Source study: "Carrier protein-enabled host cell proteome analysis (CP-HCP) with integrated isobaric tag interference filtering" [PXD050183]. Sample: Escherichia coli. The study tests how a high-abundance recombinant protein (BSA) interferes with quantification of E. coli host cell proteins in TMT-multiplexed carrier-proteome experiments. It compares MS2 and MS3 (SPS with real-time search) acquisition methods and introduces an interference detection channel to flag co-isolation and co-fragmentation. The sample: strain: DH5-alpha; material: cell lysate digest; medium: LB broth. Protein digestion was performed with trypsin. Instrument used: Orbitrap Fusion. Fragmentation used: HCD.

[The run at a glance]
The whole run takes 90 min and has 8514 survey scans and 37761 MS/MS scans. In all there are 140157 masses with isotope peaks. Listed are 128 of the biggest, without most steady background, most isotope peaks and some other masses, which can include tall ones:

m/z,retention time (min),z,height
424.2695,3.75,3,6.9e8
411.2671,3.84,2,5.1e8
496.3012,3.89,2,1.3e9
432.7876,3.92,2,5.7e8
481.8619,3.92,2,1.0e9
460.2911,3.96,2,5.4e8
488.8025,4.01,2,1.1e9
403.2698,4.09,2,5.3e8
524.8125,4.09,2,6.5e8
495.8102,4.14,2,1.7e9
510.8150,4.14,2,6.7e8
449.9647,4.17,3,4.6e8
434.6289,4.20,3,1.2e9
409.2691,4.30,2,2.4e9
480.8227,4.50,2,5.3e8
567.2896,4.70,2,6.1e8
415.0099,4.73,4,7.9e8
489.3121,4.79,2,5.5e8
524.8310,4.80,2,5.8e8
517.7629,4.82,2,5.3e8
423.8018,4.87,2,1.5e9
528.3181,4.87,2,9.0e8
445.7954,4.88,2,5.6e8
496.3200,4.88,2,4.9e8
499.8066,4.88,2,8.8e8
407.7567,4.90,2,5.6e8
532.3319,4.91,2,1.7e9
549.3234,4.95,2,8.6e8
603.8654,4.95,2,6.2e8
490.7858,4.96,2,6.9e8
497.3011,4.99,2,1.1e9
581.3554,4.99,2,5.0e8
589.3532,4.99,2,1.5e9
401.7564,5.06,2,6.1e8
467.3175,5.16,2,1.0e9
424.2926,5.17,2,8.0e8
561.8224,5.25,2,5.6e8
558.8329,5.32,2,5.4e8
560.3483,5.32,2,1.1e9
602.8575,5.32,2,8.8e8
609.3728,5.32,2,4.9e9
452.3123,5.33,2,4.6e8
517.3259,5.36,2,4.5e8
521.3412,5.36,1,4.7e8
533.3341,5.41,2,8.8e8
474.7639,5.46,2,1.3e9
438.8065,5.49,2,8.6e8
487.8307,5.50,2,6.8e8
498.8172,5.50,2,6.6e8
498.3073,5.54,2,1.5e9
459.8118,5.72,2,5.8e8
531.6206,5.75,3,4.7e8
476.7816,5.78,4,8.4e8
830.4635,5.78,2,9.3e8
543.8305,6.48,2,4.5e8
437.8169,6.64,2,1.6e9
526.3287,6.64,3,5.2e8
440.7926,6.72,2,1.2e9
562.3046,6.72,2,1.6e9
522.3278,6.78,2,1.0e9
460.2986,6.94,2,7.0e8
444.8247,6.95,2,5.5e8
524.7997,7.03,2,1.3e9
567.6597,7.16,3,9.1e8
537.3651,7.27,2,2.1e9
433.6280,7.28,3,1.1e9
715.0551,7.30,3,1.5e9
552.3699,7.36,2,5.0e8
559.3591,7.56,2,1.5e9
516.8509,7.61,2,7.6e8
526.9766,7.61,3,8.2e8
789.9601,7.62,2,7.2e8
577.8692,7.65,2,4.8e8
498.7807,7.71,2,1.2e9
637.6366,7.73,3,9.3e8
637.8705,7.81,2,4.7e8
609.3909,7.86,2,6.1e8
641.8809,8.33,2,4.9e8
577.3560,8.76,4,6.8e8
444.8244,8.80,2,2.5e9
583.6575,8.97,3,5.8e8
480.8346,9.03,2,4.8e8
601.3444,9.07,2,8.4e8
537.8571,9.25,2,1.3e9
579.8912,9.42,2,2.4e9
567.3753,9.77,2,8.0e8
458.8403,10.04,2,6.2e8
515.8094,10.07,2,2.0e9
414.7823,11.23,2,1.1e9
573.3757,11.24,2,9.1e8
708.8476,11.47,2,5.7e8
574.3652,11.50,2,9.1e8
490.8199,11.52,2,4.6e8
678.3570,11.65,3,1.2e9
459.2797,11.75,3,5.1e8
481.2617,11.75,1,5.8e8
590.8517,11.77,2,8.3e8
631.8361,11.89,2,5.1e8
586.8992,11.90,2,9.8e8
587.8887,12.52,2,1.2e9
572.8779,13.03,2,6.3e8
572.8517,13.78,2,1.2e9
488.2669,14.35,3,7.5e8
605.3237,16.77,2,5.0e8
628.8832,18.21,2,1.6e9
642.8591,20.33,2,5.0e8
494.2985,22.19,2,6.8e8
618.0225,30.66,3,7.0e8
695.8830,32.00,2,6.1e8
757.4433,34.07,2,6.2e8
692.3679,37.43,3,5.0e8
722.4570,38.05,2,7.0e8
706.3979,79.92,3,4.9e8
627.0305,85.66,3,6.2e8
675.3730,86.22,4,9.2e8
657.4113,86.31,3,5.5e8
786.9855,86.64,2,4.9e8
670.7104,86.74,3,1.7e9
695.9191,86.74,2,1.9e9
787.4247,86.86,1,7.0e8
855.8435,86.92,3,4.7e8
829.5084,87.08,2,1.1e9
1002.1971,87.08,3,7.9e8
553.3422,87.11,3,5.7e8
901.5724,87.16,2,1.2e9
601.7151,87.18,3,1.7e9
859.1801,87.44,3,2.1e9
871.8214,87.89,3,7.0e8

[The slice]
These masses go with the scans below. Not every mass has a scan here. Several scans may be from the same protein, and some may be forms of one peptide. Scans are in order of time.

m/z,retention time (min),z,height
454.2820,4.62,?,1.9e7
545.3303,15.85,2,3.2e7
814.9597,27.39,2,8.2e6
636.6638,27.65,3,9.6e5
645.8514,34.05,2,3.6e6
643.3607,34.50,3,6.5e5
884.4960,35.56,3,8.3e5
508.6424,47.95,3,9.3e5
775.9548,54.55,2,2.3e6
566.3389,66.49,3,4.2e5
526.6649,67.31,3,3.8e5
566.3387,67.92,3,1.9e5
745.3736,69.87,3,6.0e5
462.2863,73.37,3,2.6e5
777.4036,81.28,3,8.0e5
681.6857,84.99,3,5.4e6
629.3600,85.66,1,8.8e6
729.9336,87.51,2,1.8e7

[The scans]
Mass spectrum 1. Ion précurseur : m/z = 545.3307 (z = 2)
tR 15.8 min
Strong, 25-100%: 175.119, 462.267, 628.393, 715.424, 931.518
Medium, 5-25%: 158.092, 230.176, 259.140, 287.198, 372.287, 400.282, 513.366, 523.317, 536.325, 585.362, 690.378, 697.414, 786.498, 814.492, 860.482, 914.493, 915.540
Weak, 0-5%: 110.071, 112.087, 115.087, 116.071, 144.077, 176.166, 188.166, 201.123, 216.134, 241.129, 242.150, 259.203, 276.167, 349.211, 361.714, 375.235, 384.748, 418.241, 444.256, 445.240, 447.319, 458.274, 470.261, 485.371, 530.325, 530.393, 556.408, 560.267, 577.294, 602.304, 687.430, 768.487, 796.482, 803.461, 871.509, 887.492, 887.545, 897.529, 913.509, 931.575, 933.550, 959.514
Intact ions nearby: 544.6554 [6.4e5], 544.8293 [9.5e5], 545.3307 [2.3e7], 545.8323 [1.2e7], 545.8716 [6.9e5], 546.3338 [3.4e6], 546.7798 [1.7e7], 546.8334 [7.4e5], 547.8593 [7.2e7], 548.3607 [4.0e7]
Peptide: [+229.1629]-GLLDSVTR (0.99)
From: L-serine dehydratase 1 (sdaA, P16095)
Fragment matches: imm R-NH3 = 112.087, y1-NH3 = 158.092, y1 = 175.119, VT internal = 201.123, y2-NH3 = 259.140, y2 = 276.167, y3 = 375.235, y4-H2O = 444.256, y4-NH3 = 445.240, y4 = 462.267, prec-H2O++ = 536.325, y5-NH3 = 560.267, y5 = 577.294, b4 = 628.393, y6 = 690.378, b5-H2O = 697.414, b5 = 715.424, b6-H2O = 796.482, y7 = 803.461, b6 = 814.492, a7 = 887.545, b7-H2O = 897.529, b7 = 915.540

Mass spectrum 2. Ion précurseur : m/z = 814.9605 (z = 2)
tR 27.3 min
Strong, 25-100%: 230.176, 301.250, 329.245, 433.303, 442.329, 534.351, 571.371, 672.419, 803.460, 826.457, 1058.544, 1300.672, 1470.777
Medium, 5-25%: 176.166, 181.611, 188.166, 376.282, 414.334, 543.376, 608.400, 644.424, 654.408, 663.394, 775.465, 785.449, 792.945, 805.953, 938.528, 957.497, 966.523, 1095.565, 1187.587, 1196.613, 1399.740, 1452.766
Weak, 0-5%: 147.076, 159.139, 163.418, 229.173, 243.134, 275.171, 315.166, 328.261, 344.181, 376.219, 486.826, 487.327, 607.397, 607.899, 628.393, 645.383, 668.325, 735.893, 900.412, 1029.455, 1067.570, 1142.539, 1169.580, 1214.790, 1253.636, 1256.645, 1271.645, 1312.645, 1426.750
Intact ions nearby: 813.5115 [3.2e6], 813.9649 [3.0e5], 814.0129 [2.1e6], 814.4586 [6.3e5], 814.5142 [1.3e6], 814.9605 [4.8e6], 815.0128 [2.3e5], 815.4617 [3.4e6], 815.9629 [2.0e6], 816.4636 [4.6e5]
Peptide: [+229.1629]-VIETMYETGK[+229.1629] (0.99)
From: L-serine dehydratase 1 (sdaA, P16095) (or a close relative)
Fragment matches: IE internal = 243.134, a1 = 301.250, b1 = 329.245, IET internal = 344.181, y1 = 376.282, a2 = 414.334, y2 = 433.303, b2 = 442.329, y3 = 534.351, a3 = 543.376, b3 = 571.371, a4 = 644.424, y4-H2O = 645.383, b4-H2O = 654.408, y4 = 663.394, b4 = 672.419, a5 = 775.465, b5-H2O = 785.449, b5 = 803.460, prec-H2O++ = 805.953, y5 = 826.457, a6 = 938.528, y6 = 957.497, b6 = 966.523, y7 = 1058.544, a7 = 1067.570, b7 = 1095.565, y8-H2O = 1169.580, y8 = 1187.587, b8 = 1196.613, b9 = 1253.636, y9 = 1300.672

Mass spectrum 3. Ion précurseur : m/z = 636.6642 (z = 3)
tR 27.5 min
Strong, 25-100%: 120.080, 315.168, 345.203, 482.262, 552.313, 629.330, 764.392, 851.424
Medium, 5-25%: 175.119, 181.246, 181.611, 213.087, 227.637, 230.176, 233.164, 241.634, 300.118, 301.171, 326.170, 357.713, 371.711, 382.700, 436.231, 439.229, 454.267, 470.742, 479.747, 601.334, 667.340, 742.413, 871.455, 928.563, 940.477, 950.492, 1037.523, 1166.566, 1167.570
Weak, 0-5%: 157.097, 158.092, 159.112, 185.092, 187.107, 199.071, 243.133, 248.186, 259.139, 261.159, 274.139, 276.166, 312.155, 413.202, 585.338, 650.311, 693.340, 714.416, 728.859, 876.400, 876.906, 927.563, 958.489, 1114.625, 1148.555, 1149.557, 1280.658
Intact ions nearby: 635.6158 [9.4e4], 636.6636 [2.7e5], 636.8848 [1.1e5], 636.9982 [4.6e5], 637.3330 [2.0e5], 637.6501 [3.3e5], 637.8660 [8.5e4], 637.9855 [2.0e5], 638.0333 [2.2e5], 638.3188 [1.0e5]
Peptide: [+229.1629]-DHFIESVSPDIYTR (0.99)
From: L-serine dehydratase 1 (sdaA, P16095)
Fragment matches: imm F = 120.080, SP-CO internal = 157.097, y1-NH3 = 158.092, SV-CO internal = 159.112, y1 = 175.119, SP internal = 185.092, SV internal = 187.107, PD internal = 213.087, FI-CO internal = 233.164, b2++ = 241.634, IE internal = 243.133, y2-NH3 = 259.139, FI internal = 261.159, SVS internal = 274.139, y2 = 276.166, SPD internal = 300.118, b3++ = 315.168, PDI internal = 326.170, b1 = 345.203, b4++ = 371.711, y6++ = 382.700, SPDI internal = 413.202, b5++ = 436.231, y3 = 439.229, a2 = 454.267, b6-H2O++ = 470.742, b6++ = 479.747, b2 = 482.262, y4 = 552.313, a3 = 601.334, b3 = 629.330, y5-NH3 = 650.311, y5 = 667.340, a4 = 714.416, b4 = 742.413, y6 = 764.392, y7 = 851.424, b5 = 871.455, b6-H2O = 940.477, y8 = 950.492, b6 = 958.489, y9 = 1037.523, y10-H2O = 1148.555, y10-NH3 = 1149.557, y10 = 1166.566, y10 isotope = 1167.570

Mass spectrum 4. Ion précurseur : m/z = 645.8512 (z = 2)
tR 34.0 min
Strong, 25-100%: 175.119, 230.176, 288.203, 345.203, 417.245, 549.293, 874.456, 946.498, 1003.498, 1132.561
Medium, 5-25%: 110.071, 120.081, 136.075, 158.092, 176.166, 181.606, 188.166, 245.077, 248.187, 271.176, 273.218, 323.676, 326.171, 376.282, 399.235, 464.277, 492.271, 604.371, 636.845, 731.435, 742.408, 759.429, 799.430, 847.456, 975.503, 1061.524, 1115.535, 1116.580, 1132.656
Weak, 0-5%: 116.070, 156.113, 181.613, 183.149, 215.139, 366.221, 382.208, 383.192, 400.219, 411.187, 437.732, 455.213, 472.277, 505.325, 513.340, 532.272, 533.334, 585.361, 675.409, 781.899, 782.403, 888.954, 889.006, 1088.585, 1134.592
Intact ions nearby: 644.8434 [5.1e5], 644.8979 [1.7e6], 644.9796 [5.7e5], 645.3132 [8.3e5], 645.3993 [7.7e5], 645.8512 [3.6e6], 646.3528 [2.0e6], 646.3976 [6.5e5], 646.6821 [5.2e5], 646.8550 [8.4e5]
Peptide: [+229.1629]-DFGPIDELR (0.99)
From: Anaerobic dimethyl sulfoxide reductase chain B (dmsB, P18776)
Fragment matches: imm F = 120.081, y1-NH3 = 158.092, y1 = 175.119, DE internal = 245.077, y2-NH3 = 271.176, y2 = 288.203, PID internal = 326.171, GPID internal = 383.192, y3-H2O = 399.235, y7++ = 400.219, y3 = 417.245, PIDE internal = 455.213, a2 = 464.277, b2 = 492.271, y4 = 532.272, b3 = 549.293, prec-H2O++ = 636.845, y6 = 742.408, b5 = 759.429, y7-NH3 = 782.403, y7 = 799.430, b6 = 874.456, y8 = 946.498, a7 = 975.503, b7 = 1003.498, a8 = 1088.585, b8 = 1116.580

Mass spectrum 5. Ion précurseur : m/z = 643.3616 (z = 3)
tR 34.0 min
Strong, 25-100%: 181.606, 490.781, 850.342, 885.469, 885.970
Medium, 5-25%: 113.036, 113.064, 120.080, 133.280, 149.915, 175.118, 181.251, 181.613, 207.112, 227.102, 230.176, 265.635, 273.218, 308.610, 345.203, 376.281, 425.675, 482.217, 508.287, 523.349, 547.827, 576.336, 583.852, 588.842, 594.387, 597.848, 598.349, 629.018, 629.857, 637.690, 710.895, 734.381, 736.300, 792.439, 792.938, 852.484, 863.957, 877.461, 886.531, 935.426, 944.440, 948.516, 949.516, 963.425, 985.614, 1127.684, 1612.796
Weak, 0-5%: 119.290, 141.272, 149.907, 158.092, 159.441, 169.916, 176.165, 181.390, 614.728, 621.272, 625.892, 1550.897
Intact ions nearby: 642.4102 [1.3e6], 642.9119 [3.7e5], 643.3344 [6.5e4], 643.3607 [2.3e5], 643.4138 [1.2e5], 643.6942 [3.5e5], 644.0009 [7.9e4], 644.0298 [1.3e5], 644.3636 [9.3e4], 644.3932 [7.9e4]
Peptide: [+229.1629]-DYK[+229.1629]DLTPEVSFR (0.90)
From: Anaerobic dimethyl sulfoxide reductase chain B (dmsB, P18776)
Fragment matches: imm F = 120.080, y1-NH3 = 158.092, y1 = 175.118, b1 = 345.203, b4++ = 490.781, y4 = 508.287, b6-H2O++ = 588.842, b6++ = 597.848, prec-NH3+++ = 637.690, b8++ = 710.895, y6 = 734.381, y11++ = 792.439, b11++ = 877.461, y8 = 948.516

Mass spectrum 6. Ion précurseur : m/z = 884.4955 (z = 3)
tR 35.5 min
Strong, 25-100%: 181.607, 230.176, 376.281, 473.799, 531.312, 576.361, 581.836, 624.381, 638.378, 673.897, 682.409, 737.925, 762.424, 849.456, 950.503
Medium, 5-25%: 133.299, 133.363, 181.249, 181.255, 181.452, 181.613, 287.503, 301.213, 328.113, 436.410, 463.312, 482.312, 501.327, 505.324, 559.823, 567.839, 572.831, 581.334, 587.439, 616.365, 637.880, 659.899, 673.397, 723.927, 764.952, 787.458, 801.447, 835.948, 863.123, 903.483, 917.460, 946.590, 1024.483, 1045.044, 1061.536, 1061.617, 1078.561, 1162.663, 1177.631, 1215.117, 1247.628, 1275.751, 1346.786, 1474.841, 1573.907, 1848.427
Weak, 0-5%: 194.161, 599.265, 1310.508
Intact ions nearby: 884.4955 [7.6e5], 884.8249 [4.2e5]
Peptide: [+229.1629]-K[+229.1629]LMDDTIAQVQTSGEAEK[+229.1629] (0.99)
From: Glutamate/aspartate import solute-binding protein (gltI, P37902)
Fragment matches: y1 = 376.281, b4++ = 473.799, y2 = 505.324, b5++ = 531.312, b6-H2O++ = 572.831, y3 = 576.361, b6++ = 581.836, b1 = 587.439, b7++ = 638.378, b8++ = 673.897, b9++ = 737.925, y5 = 762.424, b10++ = 787.458, y6 = 849.456, b4 = 946.590, y7 = 950.503, y8-NH3 = 1061.536, b5 = 1061.617, y8 = 1078.561, b6 = 1162.663, y9 = 1177.631, b7 = 1275.751, b8 = 1346.786, b9 = 1474.841, b10 = 1573.907

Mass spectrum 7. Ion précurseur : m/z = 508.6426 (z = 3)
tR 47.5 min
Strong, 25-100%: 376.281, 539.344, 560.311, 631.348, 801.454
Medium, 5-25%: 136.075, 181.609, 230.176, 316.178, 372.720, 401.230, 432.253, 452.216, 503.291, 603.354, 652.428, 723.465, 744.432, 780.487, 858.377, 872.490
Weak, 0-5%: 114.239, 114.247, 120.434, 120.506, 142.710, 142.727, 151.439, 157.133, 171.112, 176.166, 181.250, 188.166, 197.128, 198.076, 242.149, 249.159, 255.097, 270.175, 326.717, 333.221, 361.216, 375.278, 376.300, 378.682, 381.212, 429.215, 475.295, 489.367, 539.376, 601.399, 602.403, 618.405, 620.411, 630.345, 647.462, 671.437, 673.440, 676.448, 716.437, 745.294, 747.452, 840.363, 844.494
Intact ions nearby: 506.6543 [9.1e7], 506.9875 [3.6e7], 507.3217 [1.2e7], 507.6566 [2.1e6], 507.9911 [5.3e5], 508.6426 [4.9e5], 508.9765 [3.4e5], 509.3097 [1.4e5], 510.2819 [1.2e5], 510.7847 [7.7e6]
Peptide: [+229.1629]-MAAGAIGALYK[+229.1629] (0.99)
From: L-serine dehydratase 1 (sdaA, P16095)
Fragment matches: imm Y = 136.075, IG internal = 171.112, y2++ = 270.175, y3++ = 326.717, a1 = 333.221, b1 = 361.216, y1 = 376.281, b2 = 432.253, a3 = 475.295, b3 = 503.291, y2 = 539.344, b4 = 560.311, a5 = 603.354, b5 = 631.348, y3 = 652.428, a6 = 716.437, y4 = 723.465, b6 = 744.432, y5 = 780.487, b7 = 801.454, a8 = 844.494, b8 = 872.490

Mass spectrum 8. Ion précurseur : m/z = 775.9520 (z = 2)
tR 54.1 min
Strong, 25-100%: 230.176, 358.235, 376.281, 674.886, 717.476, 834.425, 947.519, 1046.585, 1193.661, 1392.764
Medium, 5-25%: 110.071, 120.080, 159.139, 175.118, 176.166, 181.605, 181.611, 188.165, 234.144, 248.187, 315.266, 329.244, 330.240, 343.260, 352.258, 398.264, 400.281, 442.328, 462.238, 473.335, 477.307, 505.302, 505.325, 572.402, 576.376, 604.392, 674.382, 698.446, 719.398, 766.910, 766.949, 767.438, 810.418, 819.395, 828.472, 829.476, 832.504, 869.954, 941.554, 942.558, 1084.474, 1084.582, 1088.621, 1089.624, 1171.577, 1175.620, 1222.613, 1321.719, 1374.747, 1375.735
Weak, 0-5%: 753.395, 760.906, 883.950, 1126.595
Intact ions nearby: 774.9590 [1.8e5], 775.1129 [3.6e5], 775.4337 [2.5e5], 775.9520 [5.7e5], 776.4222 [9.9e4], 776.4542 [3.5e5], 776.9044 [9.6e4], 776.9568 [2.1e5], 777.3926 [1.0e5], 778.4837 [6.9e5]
Peptide: [+229.1629]-QFVDDLVEK[+229.1629] (0.99)
From: L-serine dehydratase 1 (sdaA, P16095)
Fragment matches: imm F = 120.080, a1 = 330.240, b1 = 358.235, y1 = 376.281, a2 = 477.307, b2 = 505.302, y2 = 505.325, a3 = 576.376, y3 = 604.392, y4 = 717.476, b4 = 719.398, prec-H2O++ = 766.949, prec-NH3++ = 767.438, y5 = 832.504, b5 = 834.425, b6 = 947.519, b7 = 1046.585, b8 = 1175.620, y8 = 1193.661

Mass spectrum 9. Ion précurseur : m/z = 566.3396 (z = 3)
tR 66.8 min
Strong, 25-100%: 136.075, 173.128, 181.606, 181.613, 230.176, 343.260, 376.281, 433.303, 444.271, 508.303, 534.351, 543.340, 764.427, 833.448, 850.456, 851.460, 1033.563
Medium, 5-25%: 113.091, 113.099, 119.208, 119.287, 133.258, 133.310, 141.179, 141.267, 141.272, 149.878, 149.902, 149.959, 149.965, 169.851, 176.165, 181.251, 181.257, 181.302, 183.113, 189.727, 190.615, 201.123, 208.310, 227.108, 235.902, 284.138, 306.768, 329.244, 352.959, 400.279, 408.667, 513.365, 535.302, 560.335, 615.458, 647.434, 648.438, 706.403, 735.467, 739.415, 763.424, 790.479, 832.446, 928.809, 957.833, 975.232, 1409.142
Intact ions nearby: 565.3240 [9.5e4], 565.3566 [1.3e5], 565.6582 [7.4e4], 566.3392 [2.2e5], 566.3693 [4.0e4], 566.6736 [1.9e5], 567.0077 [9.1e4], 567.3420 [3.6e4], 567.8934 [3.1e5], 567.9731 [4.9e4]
Peptide: [+229.1629]-VDVYGSLSLTGK[+229.1629] (0.99)
From: L-serine dehydratase 1 (sdaA, P16095) (or a close relative)
Fragment matches: imm Y = 136.075, b1 = 329.244, y1 = 376.281, y2 = 433.303, b2 = 444.271, y3 = 534.351, b3 = 543.340, prec-H2O+++ = 560.335, y4 = 647.434, b4 = 706.403, b5 = 763.424, b6-H2O = 832.446, b6 = 850.456

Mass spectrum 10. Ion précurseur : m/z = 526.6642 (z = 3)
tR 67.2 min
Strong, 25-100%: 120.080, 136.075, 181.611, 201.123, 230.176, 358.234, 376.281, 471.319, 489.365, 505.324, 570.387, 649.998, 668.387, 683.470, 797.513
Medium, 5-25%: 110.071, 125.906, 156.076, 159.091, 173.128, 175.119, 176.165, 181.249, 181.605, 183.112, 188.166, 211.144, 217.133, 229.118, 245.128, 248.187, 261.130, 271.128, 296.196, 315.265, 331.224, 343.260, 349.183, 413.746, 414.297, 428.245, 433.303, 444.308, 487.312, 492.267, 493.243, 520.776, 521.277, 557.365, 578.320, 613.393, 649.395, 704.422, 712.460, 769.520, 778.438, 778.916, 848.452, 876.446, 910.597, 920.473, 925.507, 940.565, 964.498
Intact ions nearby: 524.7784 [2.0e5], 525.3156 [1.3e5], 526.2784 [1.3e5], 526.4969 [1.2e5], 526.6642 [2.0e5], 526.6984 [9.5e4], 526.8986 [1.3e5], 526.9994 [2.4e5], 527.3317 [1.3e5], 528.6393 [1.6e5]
Peptide: [+229.1629]-QIVLNLYEK[+229.1629] (0.99)
From: Uncharacterized protein YheO (yheO, P64624)
Fragment matches: imm Y = 136.075, b1 = 358.234, y1 = 376.281, b2 = 471.319, y2-H2O = 487.312, y2 = 505.324, b3 = 570.387, y3 = 668.387, b4 = 683.470, a5 = 769.520, b5 = 797.513, b6 = 910.597

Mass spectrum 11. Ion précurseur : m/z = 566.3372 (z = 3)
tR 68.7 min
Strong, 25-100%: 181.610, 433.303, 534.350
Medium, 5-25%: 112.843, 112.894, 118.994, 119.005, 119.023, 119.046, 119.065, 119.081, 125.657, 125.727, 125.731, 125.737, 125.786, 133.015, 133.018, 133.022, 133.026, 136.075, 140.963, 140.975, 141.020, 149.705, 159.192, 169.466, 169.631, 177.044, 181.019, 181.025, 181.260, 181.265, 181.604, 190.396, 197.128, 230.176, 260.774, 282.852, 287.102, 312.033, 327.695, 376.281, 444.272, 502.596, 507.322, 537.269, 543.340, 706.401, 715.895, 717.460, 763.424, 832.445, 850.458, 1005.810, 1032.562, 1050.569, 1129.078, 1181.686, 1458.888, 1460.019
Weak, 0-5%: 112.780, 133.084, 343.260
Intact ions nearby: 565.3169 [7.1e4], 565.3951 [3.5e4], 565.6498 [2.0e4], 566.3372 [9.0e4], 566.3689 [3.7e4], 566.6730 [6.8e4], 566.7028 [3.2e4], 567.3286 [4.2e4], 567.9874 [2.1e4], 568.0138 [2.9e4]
Same precursor as scan 9, but 2 min later. Shared peaks include that scan's b2, b3, b4, b5, b6, y1, y2 and y3.
Peptide: [+229.1629]-VDVYGSLSLTGK[+229.1629] (0.99)
From: L-serine dehydratase 1 (sdaA, P16095) (or a close relative)
Fragment matches: imm Y = 136.075, y1 = 376.281, y2 = 433.303, b2 = 444.272, y3 = 534.350, b3 = 543.340, b4 = 706.401, b5 = 763.424, b6-H2O = 832.445, b6 = 850.458, b8-H2O = 1032.562, b8 = 1050.569

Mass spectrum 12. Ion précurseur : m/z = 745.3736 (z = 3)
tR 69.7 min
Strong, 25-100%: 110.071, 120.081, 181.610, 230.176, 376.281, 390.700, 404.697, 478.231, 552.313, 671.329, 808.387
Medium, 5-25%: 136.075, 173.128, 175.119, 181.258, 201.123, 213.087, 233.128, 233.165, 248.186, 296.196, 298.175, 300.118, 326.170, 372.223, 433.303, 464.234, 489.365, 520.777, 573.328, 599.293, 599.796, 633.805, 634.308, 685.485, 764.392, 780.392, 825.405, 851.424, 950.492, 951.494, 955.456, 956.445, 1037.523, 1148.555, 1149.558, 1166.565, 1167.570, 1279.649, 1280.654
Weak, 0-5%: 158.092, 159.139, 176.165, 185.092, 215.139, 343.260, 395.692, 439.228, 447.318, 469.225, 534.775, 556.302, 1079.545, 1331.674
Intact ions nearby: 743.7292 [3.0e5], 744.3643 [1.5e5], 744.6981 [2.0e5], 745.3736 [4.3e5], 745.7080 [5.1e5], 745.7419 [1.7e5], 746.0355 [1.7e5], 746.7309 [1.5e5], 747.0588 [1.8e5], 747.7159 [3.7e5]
Compared with scan 3, this peptide measures about 326.13 Da heavier. The peaks in common include scan 3's y1, y3, y4, y6, y7, y8, y9 and y10. Moved by the same mass, divided by the ion's charge: scan 3's b1 to 671.329 (b3 here), b2 to 808.387 (b4 here), b2++ to 404.697 (b4++ here), b3 to 955.456 (b5 here), b3++ to 478.231 (b5++ here).
Peptide: [+229.1629]-YYDHFIESVSPDIYTR (0.99)
From: L-serine dehydratase 1 (sdaA, P16095)
Fragment matches: imm H = 110.071, imm F = 120.081, imm Y = 136.075, y1-NH3 = 158.092, y1 = 175.119, SP internal = 185.092, PD internal = 213.087, SPD internal = 300.118, PDI internal = 326.170, b4-H2O++ = 395.692, b4++ = 404.697, y3 = 439.228, b5-H2O++ = 469.225, b5++ = 478.231, b6++ = 534.775, y4 = 552.313, b2 = 556.302, b7++ = 599.293, b7++ isotope = 599.796, b8-H2O++ = 633.805, b3 = 671.329, y6 = 764.392, a4 = 780.392, b4 = 808.387, y7 = 851.424, y8 = 950.492, y8 isotope = 951.494, b5 = 955.456, y9 = 1037.523, y10-H2O = 1148.555, y10-H2O isotope = 1149.558, y10 = 1166.565, y10 isotope = 1167.570, y11 = 1279.649

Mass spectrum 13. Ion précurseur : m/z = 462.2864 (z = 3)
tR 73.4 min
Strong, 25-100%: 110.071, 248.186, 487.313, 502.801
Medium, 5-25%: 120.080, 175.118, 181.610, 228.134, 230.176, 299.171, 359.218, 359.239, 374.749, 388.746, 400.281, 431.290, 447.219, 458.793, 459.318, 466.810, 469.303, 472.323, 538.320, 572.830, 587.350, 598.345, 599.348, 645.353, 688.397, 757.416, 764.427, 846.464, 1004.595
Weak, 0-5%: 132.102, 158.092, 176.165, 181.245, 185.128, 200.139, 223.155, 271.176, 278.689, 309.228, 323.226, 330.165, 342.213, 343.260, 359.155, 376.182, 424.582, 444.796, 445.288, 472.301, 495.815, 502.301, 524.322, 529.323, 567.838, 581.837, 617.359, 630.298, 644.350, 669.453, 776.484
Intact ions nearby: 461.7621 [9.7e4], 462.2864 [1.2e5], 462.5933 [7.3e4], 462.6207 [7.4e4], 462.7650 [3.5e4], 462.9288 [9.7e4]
Peptide: [+229.1629]-IGSPITDLALR (0.99)
From: Uncharacterized protein YheO (yheO, P64624)
Fragment matches: y1-NH3 = 158.092, y1 = 175.118, y2-NH3 = 271.176, ITD internal = 330.165, y3-NH3 = 342.213, y3 = 359.239, y4 = 472.323, y5 = 587.350, y6 = 688.397

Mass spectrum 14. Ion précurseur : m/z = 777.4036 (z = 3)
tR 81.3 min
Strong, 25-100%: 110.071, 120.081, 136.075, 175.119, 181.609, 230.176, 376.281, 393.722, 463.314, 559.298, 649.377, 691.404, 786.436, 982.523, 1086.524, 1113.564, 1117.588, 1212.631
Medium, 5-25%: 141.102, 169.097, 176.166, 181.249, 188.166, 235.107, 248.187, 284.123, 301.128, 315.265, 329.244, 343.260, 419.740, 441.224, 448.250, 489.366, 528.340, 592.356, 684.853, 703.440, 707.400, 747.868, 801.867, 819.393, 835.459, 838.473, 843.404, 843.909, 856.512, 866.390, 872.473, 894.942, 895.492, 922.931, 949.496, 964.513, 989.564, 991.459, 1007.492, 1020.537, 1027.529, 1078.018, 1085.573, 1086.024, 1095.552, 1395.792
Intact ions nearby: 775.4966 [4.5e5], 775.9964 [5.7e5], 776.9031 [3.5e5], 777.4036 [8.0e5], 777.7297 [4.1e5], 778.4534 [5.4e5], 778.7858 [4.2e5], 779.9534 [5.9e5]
Peptide: no confident match

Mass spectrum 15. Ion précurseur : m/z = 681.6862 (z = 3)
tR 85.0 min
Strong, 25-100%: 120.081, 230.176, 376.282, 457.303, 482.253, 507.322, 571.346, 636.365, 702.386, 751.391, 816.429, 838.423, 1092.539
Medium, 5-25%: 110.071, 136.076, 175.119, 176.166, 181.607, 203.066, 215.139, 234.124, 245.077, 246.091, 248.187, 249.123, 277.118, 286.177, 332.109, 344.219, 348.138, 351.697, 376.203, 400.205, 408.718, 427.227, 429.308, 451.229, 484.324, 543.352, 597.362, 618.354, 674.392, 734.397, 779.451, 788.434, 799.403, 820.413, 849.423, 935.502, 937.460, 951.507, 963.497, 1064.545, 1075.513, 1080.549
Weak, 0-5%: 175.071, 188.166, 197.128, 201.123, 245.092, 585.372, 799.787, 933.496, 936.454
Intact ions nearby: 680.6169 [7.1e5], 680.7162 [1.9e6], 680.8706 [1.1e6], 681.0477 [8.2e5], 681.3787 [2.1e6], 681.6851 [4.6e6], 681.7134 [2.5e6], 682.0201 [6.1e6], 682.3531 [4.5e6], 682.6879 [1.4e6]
Peptide: [+229.1629]-NLNMNFELSDEMK[+229.1629] (0.99)
From: Glutamate/aspartate import solute-binding protein (gltI, P37902)
Fragment matches: imm F = 120.081, SD-CO internal = 175.071, LS internal = 201.123, SD internal = 203.066, DE internal = 245.077, NM internal = 246.091, FE-CO internal = 249.123, FE internal = 277.118, SDE internal = 332.109, b1 = 344.219, y4++ = 376.203, y1 = 376.282, a2 = 429.308, b2 = 457.303, y2 = 507.322, a3 = 543.352, b3 = 571.346, y3-H2O = 618.354, y3 = 636.365, a4 = 674.392, b4 = 702.386, y4 = 751.391, a5 = 788.434, b5-NH3 = 799.403, b5 = 816.429, y5-H2O = 820.413, y5 = 838.423, y6-H2O = 933.496, a6 = 935.502, y6 = 951.507, b6 = 963.497, a7 = 1064.545, b7-NH3 = 1075.513, y7 = 1080.549, b7 = 1092.539

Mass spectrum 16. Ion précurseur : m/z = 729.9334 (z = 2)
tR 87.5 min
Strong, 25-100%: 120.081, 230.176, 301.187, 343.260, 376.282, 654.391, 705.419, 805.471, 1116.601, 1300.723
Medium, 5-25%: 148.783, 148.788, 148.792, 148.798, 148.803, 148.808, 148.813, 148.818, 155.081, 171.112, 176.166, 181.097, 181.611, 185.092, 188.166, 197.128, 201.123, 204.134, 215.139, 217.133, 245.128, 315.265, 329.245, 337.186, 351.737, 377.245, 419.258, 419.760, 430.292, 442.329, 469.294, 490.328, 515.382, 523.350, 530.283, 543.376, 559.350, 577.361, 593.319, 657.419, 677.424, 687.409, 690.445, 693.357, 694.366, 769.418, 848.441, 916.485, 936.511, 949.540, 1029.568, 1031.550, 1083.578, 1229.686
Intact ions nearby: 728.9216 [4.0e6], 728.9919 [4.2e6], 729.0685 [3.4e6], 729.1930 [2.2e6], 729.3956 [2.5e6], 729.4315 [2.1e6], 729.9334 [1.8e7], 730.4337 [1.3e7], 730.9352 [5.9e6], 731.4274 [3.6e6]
Peptide: [+229.1629]-ISLFDMFK[+229.1629] (0.99)
From: L-serine dehydratase 1 (sdaA, P16095)
Fragment matches: imm F = 120.081, a1 = 315.265, b1 = 343.260, y1 = 376.282, b2 = 430.292, a3 = 515.382, y2 = 523.350, b3 = 543.376, y3 = 654.391, b4 = 690.445, y4 = 769.418, b5 = 805.471, y5 = 916.485, b6 = 936.511, y6 = 1029.568, b7 = 1083.578, y7 = 1116.601

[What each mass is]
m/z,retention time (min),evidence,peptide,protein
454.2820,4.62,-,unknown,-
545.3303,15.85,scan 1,[+229.1629]-GLLDSVTR,sdaA
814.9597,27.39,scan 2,[+229.1629]-VIETMYETGK[+229.1629],sdaA (or a close relative)
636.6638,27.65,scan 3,[+229.1629]-DHFIESVSPDIYTR,sdaA
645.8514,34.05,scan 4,[+229.1629]-DFGPIDELR,dmsB
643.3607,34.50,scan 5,[+229.1629]-DYK[+229.1629]DLTPEVSFR,dmsB
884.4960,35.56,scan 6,[+229.1629]-K[+229.1629]LMDDTIAQVQTSGEAEK[+229.1629],gltI
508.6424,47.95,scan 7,[+229.1629]-MAAGAIGALYK[+229.1629],sdaA
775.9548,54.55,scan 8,[+229.1629]-QFVDDLVEK[+229.1629],sdaA
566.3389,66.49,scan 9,[+229.1629]-VDVYGSLSLTGK[+229.1629],sdaA (or a close relative)
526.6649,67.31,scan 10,[+229.1629]-QIVLNLYEK[+229.1629],yheO
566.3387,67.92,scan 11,[+229.1629]-VDVYGSLSLTGK[+229.1629],sdaA (or a close relative)
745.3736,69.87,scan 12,[+229.1629]-YYDHFIESVSPDIYTR,sdaA
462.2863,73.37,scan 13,[+229.1629]-IGSPITDLALR,yheO
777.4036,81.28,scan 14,unknown,-
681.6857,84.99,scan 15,[+229.1629]-NLNMNFELSDEMK[+229.1629],gltI
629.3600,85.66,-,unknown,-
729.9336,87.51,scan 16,[+229.1629]-ISLFDMFK[+229.1629],sdaA

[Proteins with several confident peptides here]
- Scans 1, 2, 3, 7, 8, 9, 11, 12 and 16: 8 peptides of L-serine dehydratase 1 (sdaA, P16095). These scans cover residues 2-9, 28-44, 47-58, 299-314, 317-327 and 424-433 of its 454 residues. 2 of the peptides could also come from a close relative.
- Scans 4 and 5: 2 peptides of Anaerobic dimethyl sulfoxide reductase chain B (dmsB, P18776). These scans cover residues 26-37 and 151-159 of its 205 residues.
- Scans 6 and 15: 2 peptides of Glutamate/aspartate import solute-binding protein (gltI, P37902). These scans cover residues 247-264 and 278-290 of its 302 residues.
- Scans 10 and 13: 2 peptides of Uncharacterized protein YheO (yheO, P64624). These scans cover residues 74-84 and 192-200 of its 240 residues.